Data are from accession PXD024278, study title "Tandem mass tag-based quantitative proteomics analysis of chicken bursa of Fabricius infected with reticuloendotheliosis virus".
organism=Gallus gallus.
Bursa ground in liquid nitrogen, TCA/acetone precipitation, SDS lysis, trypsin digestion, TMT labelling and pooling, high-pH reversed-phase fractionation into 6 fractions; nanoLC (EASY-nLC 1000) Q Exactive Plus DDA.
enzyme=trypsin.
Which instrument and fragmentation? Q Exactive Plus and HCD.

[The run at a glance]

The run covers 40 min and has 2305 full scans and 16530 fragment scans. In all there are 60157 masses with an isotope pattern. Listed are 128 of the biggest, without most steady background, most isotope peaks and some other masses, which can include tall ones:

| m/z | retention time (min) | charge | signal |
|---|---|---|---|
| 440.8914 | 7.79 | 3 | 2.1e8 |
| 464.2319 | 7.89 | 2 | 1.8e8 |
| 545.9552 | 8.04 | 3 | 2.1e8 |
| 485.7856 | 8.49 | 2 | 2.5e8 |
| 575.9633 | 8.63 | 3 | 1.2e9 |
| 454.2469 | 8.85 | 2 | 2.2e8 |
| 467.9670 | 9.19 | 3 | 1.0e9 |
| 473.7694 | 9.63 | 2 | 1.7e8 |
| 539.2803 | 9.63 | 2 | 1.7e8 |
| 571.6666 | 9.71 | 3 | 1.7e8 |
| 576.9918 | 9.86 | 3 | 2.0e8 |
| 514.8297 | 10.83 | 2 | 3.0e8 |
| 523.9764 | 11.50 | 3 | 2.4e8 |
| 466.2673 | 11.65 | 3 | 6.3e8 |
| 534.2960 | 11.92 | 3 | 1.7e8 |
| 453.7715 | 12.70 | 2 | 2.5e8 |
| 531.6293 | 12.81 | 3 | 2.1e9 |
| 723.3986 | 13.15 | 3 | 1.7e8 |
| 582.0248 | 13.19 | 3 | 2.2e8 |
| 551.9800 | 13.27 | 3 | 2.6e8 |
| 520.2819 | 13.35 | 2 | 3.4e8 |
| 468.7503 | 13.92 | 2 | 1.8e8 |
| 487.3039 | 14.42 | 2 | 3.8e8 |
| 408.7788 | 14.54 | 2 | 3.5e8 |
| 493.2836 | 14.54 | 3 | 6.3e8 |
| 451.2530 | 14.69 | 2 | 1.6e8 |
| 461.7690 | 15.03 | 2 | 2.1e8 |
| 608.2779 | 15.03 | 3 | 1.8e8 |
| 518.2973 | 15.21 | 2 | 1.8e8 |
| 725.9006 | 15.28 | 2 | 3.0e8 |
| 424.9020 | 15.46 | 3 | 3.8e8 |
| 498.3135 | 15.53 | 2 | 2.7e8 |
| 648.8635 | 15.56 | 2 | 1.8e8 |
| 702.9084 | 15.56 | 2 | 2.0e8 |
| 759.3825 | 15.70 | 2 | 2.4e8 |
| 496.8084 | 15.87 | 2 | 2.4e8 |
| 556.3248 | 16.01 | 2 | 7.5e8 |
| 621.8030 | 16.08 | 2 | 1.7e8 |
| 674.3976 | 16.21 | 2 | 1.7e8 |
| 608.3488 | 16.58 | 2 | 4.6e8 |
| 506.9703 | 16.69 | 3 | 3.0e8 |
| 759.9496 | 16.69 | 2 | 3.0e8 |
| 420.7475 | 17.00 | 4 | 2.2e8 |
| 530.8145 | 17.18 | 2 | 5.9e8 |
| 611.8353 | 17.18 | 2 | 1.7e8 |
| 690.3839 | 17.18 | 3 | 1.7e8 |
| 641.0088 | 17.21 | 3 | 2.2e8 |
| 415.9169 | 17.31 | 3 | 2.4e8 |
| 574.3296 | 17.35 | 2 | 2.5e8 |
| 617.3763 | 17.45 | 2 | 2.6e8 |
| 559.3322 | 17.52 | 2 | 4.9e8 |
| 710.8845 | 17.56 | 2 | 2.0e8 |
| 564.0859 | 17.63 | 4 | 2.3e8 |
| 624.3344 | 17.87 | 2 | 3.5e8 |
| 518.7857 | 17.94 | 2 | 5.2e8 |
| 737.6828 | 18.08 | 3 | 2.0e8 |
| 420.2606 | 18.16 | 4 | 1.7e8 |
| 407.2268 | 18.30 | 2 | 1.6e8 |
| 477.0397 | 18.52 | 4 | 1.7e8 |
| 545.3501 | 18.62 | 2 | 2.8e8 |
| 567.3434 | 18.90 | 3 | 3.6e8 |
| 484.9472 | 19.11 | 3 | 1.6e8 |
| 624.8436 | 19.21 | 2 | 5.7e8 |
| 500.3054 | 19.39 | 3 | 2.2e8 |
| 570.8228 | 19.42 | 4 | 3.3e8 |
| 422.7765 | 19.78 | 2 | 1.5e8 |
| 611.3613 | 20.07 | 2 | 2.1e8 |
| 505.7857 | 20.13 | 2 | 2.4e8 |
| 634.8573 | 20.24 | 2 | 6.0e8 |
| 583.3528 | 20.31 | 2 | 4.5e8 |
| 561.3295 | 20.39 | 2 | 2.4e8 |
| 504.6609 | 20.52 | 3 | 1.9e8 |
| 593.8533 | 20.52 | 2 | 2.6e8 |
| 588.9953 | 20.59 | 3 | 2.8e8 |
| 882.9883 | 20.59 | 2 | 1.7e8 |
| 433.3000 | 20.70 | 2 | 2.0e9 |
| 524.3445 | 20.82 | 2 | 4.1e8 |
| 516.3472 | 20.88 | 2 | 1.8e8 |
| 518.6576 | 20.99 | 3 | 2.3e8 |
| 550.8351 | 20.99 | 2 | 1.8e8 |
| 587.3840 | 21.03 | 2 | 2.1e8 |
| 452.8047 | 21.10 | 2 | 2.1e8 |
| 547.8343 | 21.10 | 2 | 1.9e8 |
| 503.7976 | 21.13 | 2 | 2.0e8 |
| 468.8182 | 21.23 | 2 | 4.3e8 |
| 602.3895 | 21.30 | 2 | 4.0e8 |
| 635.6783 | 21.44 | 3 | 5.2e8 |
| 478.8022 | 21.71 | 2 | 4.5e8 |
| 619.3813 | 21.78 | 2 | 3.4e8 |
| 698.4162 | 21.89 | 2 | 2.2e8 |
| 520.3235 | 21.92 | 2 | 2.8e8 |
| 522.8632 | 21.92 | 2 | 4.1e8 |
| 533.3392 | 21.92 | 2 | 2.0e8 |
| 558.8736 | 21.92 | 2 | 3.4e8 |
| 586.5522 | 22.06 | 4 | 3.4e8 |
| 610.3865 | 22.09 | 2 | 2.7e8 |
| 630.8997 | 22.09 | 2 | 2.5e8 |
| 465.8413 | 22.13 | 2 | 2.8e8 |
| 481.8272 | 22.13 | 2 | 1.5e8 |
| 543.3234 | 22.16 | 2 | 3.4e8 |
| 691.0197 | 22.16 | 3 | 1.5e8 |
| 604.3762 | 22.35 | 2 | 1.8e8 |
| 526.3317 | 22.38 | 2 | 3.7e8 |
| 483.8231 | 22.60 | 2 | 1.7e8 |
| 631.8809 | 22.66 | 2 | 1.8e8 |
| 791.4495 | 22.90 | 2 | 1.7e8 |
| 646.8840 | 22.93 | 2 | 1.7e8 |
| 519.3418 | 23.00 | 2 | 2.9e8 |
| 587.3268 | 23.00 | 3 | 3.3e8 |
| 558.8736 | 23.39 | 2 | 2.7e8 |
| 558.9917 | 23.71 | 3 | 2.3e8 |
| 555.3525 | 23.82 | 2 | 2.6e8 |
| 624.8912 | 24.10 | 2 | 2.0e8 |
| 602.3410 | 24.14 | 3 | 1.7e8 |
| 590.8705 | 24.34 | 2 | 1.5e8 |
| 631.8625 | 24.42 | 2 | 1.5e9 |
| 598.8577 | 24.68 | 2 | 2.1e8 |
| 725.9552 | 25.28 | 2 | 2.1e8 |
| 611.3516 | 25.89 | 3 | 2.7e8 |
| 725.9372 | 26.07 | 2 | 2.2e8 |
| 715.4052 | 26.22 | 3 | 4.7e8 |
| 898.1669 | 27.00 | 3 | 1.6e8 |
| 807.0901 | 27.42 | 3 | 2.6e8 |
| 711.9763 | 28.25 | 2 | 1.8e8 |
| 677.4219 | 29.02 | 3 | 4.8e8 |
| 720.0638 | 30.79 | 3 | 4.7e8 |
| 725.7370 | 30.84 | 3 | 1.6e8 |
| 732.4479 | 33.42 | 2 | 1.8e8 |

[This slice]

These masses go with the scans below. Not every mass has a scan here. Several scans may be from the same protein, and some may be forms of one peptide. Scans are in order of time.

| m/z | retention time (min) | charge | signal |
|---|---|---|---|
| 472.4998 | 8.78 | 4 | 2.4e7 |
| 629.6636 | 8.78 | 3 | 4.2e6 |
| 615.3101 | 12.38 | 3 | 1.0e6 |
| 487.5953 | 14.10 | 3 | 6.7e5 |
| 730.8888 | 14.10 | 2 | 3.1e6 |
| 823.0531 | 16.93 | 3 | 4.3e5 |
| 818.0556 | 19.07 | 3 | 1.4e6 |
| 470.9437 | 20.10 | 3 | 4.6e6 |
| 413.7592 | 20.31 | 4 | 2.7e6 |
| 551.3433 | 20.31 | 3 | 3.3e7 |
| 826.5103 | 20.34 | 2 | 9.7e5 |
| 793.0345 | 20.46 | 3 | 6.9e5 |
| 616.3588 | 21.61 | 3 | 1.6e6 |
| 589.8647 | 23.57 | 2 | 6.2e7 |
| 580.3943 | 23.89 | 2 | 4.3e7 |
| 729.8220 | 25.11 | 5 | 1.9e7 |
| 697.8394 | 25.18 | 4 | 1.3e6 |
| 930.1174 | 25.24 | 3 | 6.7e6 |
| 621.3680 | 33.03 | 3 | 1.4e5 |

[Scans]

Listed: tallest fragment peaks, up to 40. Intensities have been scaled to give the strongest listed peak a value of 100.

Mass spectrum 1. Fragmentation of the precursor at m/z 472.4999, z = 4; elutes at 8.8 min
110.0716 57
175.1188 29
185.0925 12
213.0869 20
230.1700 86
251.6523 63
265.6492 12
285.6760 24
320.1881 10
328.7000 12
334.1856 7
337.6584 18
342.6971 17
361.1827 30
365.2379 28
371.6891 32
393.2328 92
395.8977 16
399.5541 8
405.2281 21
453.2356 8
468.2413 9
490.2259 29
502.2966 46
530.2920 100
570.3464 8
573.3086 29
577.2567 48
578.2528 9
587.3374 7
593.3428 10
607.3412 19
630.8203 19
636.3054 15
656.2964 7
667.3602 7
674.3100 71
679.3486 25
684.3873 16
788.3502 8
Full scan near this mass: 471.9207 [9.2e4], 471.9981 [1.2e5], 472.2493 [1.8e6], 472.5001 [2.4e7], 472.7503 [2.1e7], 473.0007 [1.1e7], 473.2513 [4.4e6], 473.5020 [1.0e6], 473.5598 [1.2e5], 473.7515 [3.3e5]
Putative IDs:
  (+229.16)-YHPDK(+229.16)NPSEGER, 0.99
Peak annotations: 530.29 b2 | 393.23 b1 | 230.17 cleaved tag | 674.31 y6 | 110.07 Imm-H | 577.26 y5 | 502.30 a2 | 371.69 b4 2+ | 361.18 y3 | 490.23 y4 | 175.12 y1 | 573.31 y8 2+ | 365.24 a1 | 679.35 y10 2+ | 405.23 b6 3+ | 213.09 int(PD) | 630.82 y9 2+ | 607.34 b6 2+ | 337.66 y6 2+ | 684.39 int(PDK(+229.16)N) | 265.65 b2 2+ | 185.09 int(PS) | 468.24 parent-NH3 4+ | 453.24 y10 3+ | 788.35 y7 | 570.35 int(PDK(+229.16)) | 587.34 int(DK(+229.16)N) | 656.30 y6-H2O

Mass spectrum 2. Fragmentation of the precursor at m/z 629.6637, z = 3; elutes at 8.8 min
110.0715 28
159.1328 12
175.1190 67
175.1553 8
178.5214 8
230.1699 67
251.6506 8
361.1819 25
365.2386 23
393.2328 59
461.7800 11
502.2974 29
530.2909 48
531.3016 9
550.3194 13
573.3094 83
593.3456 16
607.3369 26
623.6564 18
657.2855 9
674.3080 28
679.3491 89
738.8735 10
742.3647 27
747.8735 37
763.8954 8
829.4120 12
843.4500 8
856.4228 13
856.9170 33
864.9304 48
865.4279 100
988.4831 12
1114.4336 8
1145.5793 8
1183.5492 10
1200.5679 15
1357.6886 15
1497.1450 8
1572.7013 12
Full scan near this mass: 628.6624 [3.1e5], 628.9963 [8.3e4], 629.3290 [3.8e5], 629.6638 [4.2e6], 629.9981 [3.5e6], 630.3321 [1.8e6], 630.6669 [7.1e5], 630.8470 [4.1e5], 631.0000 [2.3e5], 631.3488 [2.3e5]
The same neutral mass as scan 1, at another charge and at about the same time. The peaks in common include that scan's b1, b2, b6 2+, y1, y3, y6, y8 2+ and y10 2+.
Putative IDs:
  (+229.16)-YHPDK(+229.16)NPSEGER, 0.99
Peak annotations: 679.35 y10 2+ | 573.31 y8 2+ | 175.12 y1 | 230.17 cleaved tag | 393.23 b1 | 530.29 b2 | 747.87 y11 2+ | 502.30 a2 | 674.31 y6 | 110.07 Imm-H | 742.36 b4 | 607.34 b6 2+ | 361.18 y3 | 365.24 a1 | 623.66 parent-H2O 3+ | 1357.69 y10 | 550.32 b5 2+ | 738.87 y11-H2O 2+ | 657.29 y6-NH3 | 763.90 b9 2+

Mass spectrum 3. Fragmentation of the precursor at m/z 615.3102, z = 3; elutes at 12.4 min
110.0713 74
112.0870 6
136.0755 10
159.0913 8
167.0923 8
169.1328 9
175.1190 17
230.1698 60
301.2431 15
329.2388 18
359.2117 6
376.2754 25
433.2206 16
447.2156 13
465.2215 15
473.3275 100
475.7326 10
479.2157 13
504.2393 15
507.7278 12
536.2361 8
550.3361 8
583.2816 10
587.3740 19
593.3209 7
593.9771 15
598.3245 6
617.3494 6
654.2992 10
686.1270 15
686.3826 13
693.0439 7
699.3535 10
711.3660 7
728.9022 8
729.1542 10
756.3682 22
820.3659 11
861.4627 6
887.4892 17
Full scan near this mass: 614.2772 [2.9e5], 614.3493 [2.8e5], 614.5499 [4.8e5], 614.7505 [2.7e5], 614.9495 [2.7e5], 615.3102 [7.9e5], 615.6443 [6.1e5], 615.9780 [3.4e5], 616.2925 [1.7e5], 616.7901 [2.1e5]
Putative IDs:
  (+229.16)-EM(+15.99)QEGHGGWNPK(+229.16), 0.99
Peak annotations: 473.33 y2 | 110.07 Imm-H | 230.17 cleaved tag | 376.28 y1 | 756.37 b5-CH4SO | 587.37 y3 | 887.49 y6 | 593.98 parent-CH4SO 3+ | 479.22 b6 2+ | 507.73 b7 2+ | 820.37 b5 | 699.35 b4-CH4SO | 159.09 Imm-W | 536.24 b8 2+ | 359.21 b1

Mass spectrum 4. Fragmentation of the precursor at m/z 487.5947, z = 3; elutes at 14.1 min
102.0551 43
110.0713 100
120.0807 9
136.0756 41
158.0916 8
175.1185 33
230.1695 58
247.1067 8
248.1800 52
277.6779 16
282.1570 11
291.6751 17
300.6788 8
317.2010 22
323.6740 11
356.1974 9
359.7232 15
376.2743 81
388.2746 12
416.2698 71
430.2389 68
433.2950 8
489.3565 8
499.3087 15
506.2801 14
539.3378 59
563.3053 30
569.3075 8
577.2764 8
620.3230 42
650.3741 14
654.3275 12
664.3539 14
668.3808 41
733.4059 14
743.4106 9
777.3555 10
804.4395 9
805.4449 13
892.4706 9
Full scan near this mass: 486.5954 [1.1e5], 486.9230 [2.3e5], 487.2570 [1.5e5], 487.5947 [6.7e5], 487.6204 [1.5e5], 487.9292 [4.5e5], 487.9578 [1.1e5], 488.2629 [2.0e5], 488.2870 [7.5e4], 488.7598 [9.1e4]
Putative IDs:
  (+229.16)-SVM(+15.99)TEEYK(+229.16), 0.99
Peak annotations: 376.27 y1 | 416.27 b2 | 539.34 y2 | 230.17 cleaved tag | 102.06 Imm-E | 136.08 Imm-Y | 668.38 y3 | 563.31 b3 | 317.20 b1 | 499.31 b3-CH4SO | 664.35 b4 | 650.37 y3-H2O | 388.27 a2

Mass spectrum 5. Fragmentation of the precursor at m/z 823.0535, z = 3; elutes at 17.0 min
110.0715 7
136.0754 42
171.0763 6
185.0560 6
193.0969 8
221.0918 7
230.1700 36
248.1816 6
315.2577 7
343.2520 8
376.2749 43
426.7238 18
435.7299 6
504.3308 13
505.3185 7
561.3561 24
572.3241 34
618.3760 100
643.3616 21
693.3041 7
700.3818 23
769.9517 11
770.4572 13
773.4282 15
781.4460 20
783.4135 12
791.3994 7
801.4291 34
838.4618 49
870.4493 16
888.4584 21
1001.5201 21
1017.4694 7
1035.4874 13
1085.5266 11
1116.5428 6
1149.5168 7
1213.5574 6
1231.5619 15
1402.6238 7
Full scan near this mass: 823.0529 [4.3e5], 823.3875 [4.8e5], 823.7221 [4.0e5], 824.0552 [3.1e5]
Putative IDs:
  (+229.16)-IGGDAGTSM(+15.99)NSN(+0.98)DYGYGGQK(+229.16), 0.70
  (+229.16)-IGGDAGTSM(+15.99)N(+0.98)SNDYGYGGQK(+229.16), 0.20
Peak annotations (top candidate): 618.38 y4 | 838.46 y6 | 376.27 y1 | 136.08 Imm-Y | 230.17 cleaved tag | 572.32 b4 | 801.43 b7 | 561.36 y3 | 700.38 b6 | 888.46 b8 | 643.36 b5 | 1001.52 y7 | 781.45 y5 | 870.45 b8-H2O | 1231.56 y9 | 1035.49 b9 | 504.33 y2 | 783.41 b7-H2O | 193.10 int(YG-CO) | 343.25 b1 | 1017.47 b9-H2O | 1402.62 b13-CH4SO | 315.26 a1 | 221.09 int(YG) | 1116.54 y8 | 1213.56 y9-H2O

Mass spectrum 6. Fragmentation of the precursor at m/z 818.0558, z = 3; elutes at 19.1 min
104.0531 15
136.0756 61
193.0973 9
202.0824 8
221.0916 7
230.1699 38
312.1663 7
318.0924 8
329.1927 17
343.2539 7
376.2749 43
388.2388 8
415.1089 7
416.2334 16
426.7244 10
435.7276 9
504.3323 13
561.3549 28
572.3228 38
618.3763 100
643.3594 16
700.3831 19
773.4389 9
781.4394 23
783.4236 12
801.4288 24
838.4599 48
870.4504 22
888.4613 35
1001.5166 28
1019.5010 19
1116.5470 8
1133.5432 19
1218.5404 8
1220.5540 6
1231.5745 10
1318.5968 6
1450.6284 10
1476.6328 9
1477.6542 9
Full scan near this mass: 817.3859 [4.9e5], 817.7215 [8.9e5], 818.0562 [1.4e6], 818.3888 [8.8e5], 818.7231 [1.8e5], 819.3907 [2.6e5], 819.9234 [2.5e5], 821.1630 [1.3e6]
Putative IDs:
  (+229.16)-IGGDAGTSMNSN(+0.98)DYGYGGQK(+229.16) as its M+1 isotope, 0.90
Peak annotations: 618.38 y4 | 136.08 Imm-Y | 838.46 y6 | 376.27 y1 | 230.17 cleaved tag | 572.32 b4 | 888.46 b8 | 1001.52 y7 | 561.35 y3 | 801.43 b7 | 781.44 y5 | 870.45 b8-H2O | 1019.50 b9 | 1133.54 b10 | 700.38 b6 | 643.36 b5 | 104.05 Imm-M | 504.33 y2 | 783.42 b7-H2O | 1231.57 y9 | 1450.63 b13 | 193.10 int(YG-CO) | 773.44 a7 | 202.08 int(NS) | 318.09 int(SN(+0.98)D) | 1116.55 y8 | 343.25 b1 | 221.09 int(YG) | 1318.60 y10

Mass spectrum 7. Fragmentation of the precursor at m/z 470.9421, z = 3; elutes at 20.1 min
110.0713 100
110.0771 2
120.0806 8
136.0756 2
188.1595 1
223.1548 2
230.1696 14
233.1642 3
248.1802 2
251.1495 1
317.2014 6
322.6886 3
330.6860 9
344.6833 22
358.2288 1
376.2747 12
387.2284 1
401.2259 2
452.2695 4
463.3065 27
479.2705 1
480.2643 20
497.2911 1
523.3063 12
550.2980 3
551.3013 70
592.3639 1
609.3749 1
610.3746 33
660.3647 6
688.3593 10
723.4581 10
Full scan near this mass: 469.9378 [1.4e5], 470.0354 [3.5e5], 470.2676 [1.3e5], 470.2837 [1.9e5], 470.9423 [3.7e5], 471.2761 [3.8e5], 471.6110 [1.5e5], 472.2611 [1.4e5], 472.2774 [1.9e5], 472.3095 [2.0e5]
Putative IDs:
  (+229.16)-SYAHLFSK(+229.16), 0.99
Peak annotations: 110.07 Imm-H | 551.30 b3 | 610.37 y3 | 463.31 y2 | 344.68 b4 2+ | 480.26 b2 | 230.17 cleaved tag | 376.27 y1 | 523.31 a3 | 688.36 b4 | 723.46 y4 | 120.08 Imm-F | 660.36 a4 | 317.20 b1 | 452.27 a2 | 401.23 b5 2+ | 223.15 y2-H2O 2+ | 136.08 Imm-Y | 592.36 y3-H2O | 251.15 int(HL)

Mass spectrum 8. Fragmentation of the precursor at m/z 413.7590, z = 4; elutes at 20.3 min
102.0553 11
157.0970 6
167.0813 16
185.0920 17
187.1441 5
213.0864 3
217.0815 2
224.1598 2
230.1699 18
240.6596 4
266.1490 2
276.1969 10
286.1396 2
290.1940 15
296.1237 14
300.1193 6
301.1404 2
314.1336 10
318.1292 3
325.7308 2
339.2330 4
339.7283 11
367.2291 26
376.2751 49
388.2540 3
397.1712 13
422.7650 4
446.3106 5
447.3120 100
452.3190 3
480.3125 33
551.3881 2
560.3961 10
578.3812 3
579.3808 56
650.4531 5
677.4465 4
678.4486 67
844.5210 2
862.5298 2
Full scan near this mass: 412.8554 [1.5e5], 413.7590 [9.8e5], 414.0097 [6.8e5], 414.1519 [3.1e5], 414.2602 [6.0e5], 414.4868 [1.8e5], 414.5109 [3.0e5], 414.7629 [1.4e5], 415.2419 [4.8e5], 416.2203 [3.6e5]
Putative IDs:
  (+229.16)-HIVVPSETIAK(+229.16), 0.99
Peak annotations: 447.31 y2 | 678.45 b4 | 579.38 b3 | 376.28 y1 | 480.31 b2 | 367.23 b1 | 230.17 cleaved tag | 185.09 int(PS) | 167.08 int(PS-H2O) | 290.19 b3 2+ | 296.12 int(PSE-H2O) | 339.73 b4 2+ | 102.06 Imm-E | 314.13 int(PSE) | 560.40 y3 | 157.10 int(PS-CO) | 300.12 int(SET-H2O) | 650.45 a4 | 422.77 b6-H2O 2+ | 339.23 a1 | 240.66 b2 2+ | 452.32 a2 | 318.13 int(SET) | 388.25 b5 2+ | 551.39 a3 | 217.08 int(SE) | 862.53 b6 | 224.16 y2 2+ | 844.52 b6-H2O

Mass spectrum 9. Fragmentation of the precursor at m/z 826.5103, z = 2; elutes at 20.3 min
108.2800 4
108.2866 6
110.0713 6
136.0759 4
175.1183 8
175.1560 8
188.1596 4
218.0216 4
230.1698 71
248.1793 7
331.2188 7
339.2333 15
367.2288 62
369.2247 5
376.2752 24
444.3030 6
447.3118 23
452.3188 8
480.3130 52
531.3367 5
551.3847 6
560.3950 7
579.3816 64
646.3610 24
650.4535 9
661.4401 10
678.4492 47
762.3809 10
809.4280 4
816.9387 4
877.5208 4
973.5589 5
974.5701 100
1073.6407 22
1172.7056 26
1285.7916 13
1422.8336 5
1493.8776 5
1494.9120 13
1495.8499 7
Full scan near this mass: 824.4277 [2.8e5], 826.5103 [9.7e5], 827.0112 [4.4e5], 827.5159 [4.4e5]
The same neutral mass as scan 8, at another charge and at about the same time. Recurring here: that scan's b1, b2, b3, b4, y1, y2 and y3.
Putative IDs:
  (+229.16)-HIVVPSETIAK(+229.16), 0.99
Peak annotations: 974.57 y7 | 230.17 cleaved tag | 579.38 b3 | 367.23 b1 | 480.31 b2 | 678.45 b4 | 1172.71 y9 | 376.28 y1 | 447.31 y2 | 1073.64 y8 | 339.23 a1 | 1285.79 y10 | 661.44 y4 | 650.45 a4 | 452.32 a2 | 560.40 y3 | 110.07 Imm-H | 551.38 a3 | 973.56 b7-H2O | 877.52 y6

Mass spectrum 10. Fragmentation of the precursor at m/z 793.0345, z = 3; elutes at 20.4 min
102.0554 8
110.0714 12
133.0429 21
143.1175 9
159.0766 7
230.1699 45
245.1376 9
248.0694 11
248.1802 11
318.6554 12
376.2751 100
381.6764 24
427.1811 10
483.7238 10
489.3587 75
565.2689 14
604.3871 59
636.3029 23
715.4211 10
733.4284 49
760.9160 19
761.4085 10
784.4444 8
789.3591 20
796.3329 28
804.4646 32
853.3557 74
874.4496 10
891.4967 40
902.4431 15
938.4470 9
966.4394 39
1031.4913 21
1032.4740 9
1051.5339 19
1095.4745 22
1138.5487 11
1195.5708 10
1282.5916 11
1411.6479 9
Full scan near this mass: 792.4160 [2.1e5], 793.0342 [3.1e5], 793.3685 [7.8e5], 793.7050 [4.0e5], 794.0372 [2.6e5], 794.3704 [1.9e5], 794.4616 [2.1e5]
Putative IDs:
  (+229.16)-M(+15.99)GMAC(+57.02)GLESGSC(+57.02)SAEDLK(+229.16), 0.55
  (+229.16)-MGM(+15.99)AC(+57.02)GLESGSC(+57.02)SAEDLK(+229.16), 0.40
Peak annotations (top candidate): 376.28 y1 | 489.36 y2 | 853.36 b6 | 604.39 y3 | 733.43 y4 | 230.17 cleaved tag | 891.50 y6 | 966.44 b7 | 804.46 y5 | 796.33 b5 | 636.30 b4 | 1095.47 b8 | 133.04 Imm-C(cam) | 789.36 b6-CH4SO | 1051.53 y7 | 902.44 b7-CH4SO | 565.27 b3 | 248.07 int(SC(+57.02)) | 1138.55 y8 | 1195.57 y9 | 715.42 y4-H2O | 938.45 a7 | 1411.65 y11 | 102.06 Imm-E | 159.08 int(SA)

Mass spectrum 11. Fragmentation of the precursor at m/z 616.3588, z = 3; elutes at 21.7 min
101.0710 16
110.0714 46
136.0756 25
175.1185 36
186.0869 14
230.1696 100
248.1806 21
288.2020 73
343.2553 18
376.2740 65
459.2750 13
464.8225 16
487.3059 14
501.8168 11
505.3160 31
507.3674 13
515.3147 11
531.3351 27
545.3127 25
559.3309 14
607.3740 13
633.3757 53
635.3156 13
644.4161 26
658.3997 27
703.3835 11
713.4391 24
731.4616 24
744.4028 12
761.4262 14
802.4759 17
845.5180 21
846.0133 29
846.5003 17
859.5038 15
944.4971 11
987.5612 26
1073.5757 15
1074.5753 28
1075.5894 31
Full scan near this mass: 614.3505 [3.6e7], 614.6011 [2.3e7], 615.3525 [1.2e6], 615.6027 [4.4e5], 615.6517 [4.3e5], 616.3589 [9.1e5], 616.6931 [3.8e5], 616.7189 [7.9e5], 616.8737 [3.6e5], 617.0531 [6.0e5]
Putative IDs:
  (+229.16)-TSLLSAGQVQGAEK(+229.16), 0.99
Peak annotations: 230.17 cleaved tag | 376.27 y1 | 633.38 y4 | 505.32 y2 | 531.34 b3 | 644.42 b4 | 987.56 b8 | 713.44 b5-H2O | 802.48 b6 | 101.07 Imm-Q | 859.50 b7 | 487.31 y2-H2O | 761.43 y5 | 559.33 y3-NH3 | 744.40 y5-NH3

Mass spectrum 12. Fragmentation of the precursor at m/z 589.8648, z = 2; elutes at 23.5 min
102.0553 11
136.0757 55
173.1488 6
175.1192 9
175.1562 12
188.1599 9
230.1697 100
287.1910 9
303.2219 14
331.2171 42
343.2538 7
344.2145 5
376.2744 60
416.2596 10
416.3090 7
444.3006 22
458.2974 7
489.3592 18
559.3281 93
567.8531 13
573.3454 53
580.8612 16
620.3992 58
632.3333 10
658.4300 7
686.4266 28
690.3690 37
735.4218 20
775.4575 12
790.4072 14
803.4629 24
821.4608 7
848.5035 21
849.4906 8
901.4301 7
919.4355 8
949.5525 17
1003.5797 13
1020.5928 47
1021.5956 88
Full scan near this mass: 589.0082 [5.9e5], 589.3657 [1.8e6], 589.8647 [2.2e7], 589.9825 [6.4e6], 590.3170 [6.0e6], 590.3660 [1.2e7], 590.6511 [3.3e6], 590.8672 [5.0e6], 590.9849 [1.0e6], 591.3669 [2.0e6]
Putative IDs:
  (+229.16)-ITQYLRR, 0.30
  (+229.16)-LPHSALRR, 0.25
Peak annotations (top candidate): 230.17 cleaved tag | 136.08 Imm-Y | 331.22 y2 | 444.30 b2 | 848.50 b5 | 735.42 b4 | 580.86 parent-H2O 2+ | 175.12 y1 | 343.25 b1 | 416.31 a2

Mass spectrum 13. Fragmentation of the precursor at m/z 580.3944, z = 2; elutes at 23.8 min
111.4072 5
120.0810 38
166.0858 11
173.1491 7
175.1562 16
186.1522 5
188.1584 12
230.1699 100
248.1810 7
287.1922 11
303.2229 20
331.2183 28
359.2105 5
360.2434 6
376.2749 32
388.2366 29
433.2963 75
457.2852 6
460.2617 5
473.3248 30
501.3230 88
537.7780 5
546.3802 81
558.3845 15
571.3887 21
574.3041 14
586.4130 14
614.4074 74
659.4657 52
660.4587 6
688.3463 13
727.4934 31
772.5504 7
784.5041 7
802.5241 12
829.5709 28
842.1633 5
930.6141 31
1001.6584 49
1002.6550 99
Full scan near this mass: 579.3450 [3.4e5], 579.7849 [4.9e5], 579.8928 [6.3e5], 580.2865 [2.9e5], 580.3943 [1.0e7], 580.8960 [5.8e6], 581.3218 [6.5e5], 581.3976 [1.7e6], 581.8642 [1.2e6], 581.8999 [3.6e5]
Putative IDs:
  (+229.16)-TGLIIGK(+229.16), 0.99
Peak annotations: 230.17 cleaved tag | 501.32 b3 | 546.38 y3 | 433.30 y2 | 614.41 b4 | 659.47 y4 | 376.27 y1 | 727.49 b5 | 473.32 a3 | 388.24 b2 | 331.22 b1 | 829.57 y6 | 571.39 parent-H2O 2+ | 303.22 a1 | 586.41 a4 | 784.50 b6 | 772.55 y5 | 360.24 a2

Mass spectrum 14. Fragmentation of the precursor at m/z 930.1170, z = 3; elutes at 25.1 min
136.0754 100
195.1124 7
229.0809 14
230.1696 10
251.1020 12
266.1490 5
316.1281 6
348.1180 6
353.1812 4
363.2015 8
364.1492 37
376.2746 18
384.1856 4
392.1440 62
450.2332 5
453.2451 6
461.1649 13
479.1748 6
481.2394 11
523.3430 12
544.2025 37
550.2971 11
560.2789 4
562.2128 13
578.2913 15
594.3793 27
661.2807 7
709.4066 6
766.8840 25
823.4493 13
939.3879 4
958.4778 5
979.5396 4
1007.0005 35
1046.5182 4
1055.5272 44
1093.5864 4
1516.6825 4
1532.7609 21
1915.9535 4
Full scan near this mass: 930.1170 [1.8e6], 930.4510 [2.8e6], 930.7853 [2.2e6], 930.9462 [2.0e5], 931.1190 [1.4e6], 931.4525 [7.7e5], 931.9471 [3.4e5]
Putative IDs:
  (+42.01)-ADYSTVPPPASGAPGGGGGGGGGVNDAFK(+229.16), 0.99
Peak annotations: 136.08 Imm-Y | 392.14 b3 | 1055.53 y23 2+ | 364.15 a3 | 1007.00 y22 2+ | 594.38 y3 | 766.88 y16 2+ | 1532.76 y16 | 376.27 y1 | 229.08 b2 | 461.16 b4-H2O | 823.45 y5 | 562.21 b5-H2O | 523.34 y2 | 251.10 int(YS) | 481.24 int(PPASGA) | 230.17 cleaved tag | 363.20 int(PPPA) | 195.11 int(PP) | 661.28 b6-H2O | 453.25 y6-NH3 2+ | 709.41 y4 | 479.17 b4 | 958.48 y21 2+ | 266.15 int(PPA) | 450.23 int(PPPAS) | 979.54 y7 | 1046.52 y23-H2O 2+ | 384.19 int(PASGA) | 1915.95 y21 | 1093.59 y9 | 353.18 int(PPAS)

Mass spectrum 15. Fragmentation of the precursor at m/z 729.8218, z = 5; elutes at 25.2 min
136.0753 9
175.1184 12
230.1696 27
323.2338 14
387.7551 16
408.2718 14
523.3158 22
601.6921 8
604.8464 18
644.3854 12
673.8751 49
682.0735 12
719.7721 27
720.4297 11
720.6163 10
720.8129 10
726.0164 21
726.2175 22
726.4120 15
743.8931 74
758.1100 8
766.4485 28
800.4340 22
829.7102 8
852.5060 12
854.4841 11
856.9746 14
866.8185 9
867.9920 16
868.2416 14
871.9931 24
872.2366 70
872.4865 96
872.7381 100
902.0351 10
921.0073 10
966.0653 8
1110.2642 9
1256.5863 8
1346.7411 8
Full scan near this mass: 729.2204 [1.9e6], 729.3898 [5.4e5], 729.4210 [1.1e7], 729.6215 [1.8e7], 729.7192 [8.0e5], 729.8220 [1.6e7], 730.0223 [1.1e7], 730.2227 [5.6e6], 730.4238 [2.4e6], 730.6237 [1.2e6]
Putative IDs:
  (+229.16)-VK(+229.16)ETEYYDILQVK(+229.16)PTASSEEIK(+229.16)R as its M+2 isotope, 0.99
Peak annotations: 743.89 b8 2+ | 673.88 y10 2+ | 766.45 b13 3+ | 719.77 y15 3+ | 230.17 cleaved tag | 523.32 b5 2+ | 800.43 b9 2+ | 726.22 parent-NH3 5+ isotope | 726.02 parent-NH3 5+ | 604.85 b6 2+ | 387.76 y4 2+ | 726.41 parent-NH3 5+ 2nd isotope | 408.27 b3 2+ | 856.97 b10 2+ | 323.23 y3 2+ | 852.51 y11 2+ | 682.07 y14 3+ | 175.12 y1 | 644.39 y13 3+ | 921.01 b11 2+ | 902.04 y12 2+ | 136.08 Imm-Y | 866.82 y18 3+ | 601.69 y12 3+ | 758.11 y16 3+ | 1346.74 y10 | 966.07 y13 2+

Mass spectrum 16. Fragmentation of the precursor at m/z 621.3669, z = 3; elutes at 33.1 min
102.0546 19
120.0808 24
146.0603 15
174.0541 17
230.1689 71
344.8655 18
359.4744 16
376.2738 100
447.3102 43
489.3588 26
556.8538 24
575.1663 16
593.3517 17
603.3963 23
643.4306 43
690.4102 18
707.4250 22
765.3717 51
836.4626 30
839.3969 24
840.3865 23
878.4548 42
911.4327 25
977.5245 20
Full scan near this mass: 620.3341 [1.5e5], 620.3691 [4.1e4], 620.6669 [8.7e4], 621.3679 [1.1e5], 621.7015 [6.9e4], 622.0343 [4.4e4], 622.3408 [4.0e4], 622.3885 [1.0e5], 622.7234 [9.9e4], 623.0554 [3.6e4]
Putative IDs:
  (+229.16)-MFQELVLEPVAK(+229.16), 0.99
Peak annotations: 376.27 y1 | 230.17 cleaved tag | 765.37 b4 | 643.43 y4 | 447.31 y2 | 878.45 b5 | 120.08 Imm-F | 977.52 b6 | 102.05 Imm-E

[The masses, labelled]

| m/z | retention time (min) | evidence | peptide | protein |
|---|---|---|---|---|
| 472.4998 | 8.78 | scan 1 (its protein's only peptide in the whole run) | (+229.16)-YHPDK(+229.16)NPSEGER | DNAJA4 (rests on one peptide) |
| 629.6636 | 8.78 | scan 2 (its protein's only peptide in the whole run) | (+229.16)-YHPDK(+229.16)NPSEGER | DNAJA4 (rests on one peptide) |
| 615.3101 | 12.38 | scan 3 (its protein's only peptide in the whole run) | (+229.16)-EM(+15.99)QEGHGGWNPK(+229.16) | MIB2 (rests on one peptide) |
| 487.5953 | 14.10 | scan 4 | (+229.16)-SVM(+15.99)TEEYK(+229.16) | FUBP1 |
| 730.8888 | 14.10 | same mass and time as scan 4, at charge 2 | (+229.16)-SVM(+15.99)TEEYK(+229.16) | FUBP1 |
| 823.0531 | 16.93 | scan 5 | (+229.16)-IGGDAGTSM(+15.99)NSN(+0.98)DYGYGGQK(+229.16) (uncertain) | FUBP1 |
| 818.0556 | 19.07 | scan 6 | (+229.16)-IGGDAGTSMNSN(+0.98)DYGYGGQK(+229.16) as its M+1 isotope | FUBP1 |
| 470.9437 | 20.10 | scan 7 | (+229.16)-SYAHLFSK(+229.16) | UBA2 |
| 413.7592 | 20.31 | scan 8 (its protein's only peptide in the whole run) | (+229.16)-HIVVPSETIAK(+229.16) | GLB1 (rests on one peptide) |
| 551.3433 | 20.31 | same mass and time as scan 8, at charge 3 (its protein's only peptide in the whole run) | (+229.16)-HIVVPSETIAK(+229.16) | GLB1 (rests on one peptide) |
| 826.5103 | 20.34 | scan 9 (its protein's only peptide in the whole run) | (+229.16)-HIVVPSETIAK(+229.16) | GLB1 (rests on one peptide) |
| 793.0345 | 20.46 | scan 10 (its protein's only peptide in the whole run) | (+229.16)-M(+15.99)GMAC(+57.02)GLESGSC(+57.02)SAEDLK(+229.16) (site uncertain) | TFDP3 (rests on one peptide) |
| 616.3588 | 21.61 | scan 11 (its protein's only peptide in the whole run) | (+229.16)-TSLLSAGQVQGAEK(+229.16) | DIS3L2 (rests on one peptide) |
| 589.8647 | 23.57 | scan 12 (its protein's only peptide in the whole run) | (+229.16)-ITQYLRR (only a guess) | RPS6KL1, if the peptide is right (rests on one peptide) |
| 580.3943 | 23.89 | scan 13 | (+229.16)-TGLIIGK(+229.16) | FUBP1 |
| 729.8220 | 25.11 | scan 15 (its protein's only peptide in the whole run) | (+229.16)-VK(+229.16)ETEYYDILQVK(+229.16)PTASSEEIK(+229.16)R as its M+2 isotope | DNAJA4 (rests on one peptide) |
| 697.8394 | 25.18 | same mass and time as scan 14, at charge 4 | (+42.01)-ADYSTVPPPASGAPGGGGGGGGGVNDAFK(+229.16) | FUBP1 |
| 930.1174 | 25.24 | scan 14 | (+42.01)-ADYSTVPPPASGAPGGGGGGGGGVNDAFK(+229.16) | FUBP1 |
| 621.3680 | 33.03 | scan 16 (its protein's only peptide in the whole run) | (+229.16)-MFQELVLEPVAK(+229.16) | NBEAL2 (rests on one peptide) |

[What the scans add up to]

- Scans 1, 2 and 15: 2 peptides of DnaJ homolog subfamily A member 1 (DNAJA4, A0A8V1A4B0). These scans cover residues 2-24 and 33-44 of its 403 residues.
- Scans 4, 5, 6, 13 and 14: 4 peptides of Far upstream element-binding protein 1 (FUBP1, A0A8V0ZP79). These scans cover residues 23-51, 64-83, 138-145 and 428-434 of its 685 residues.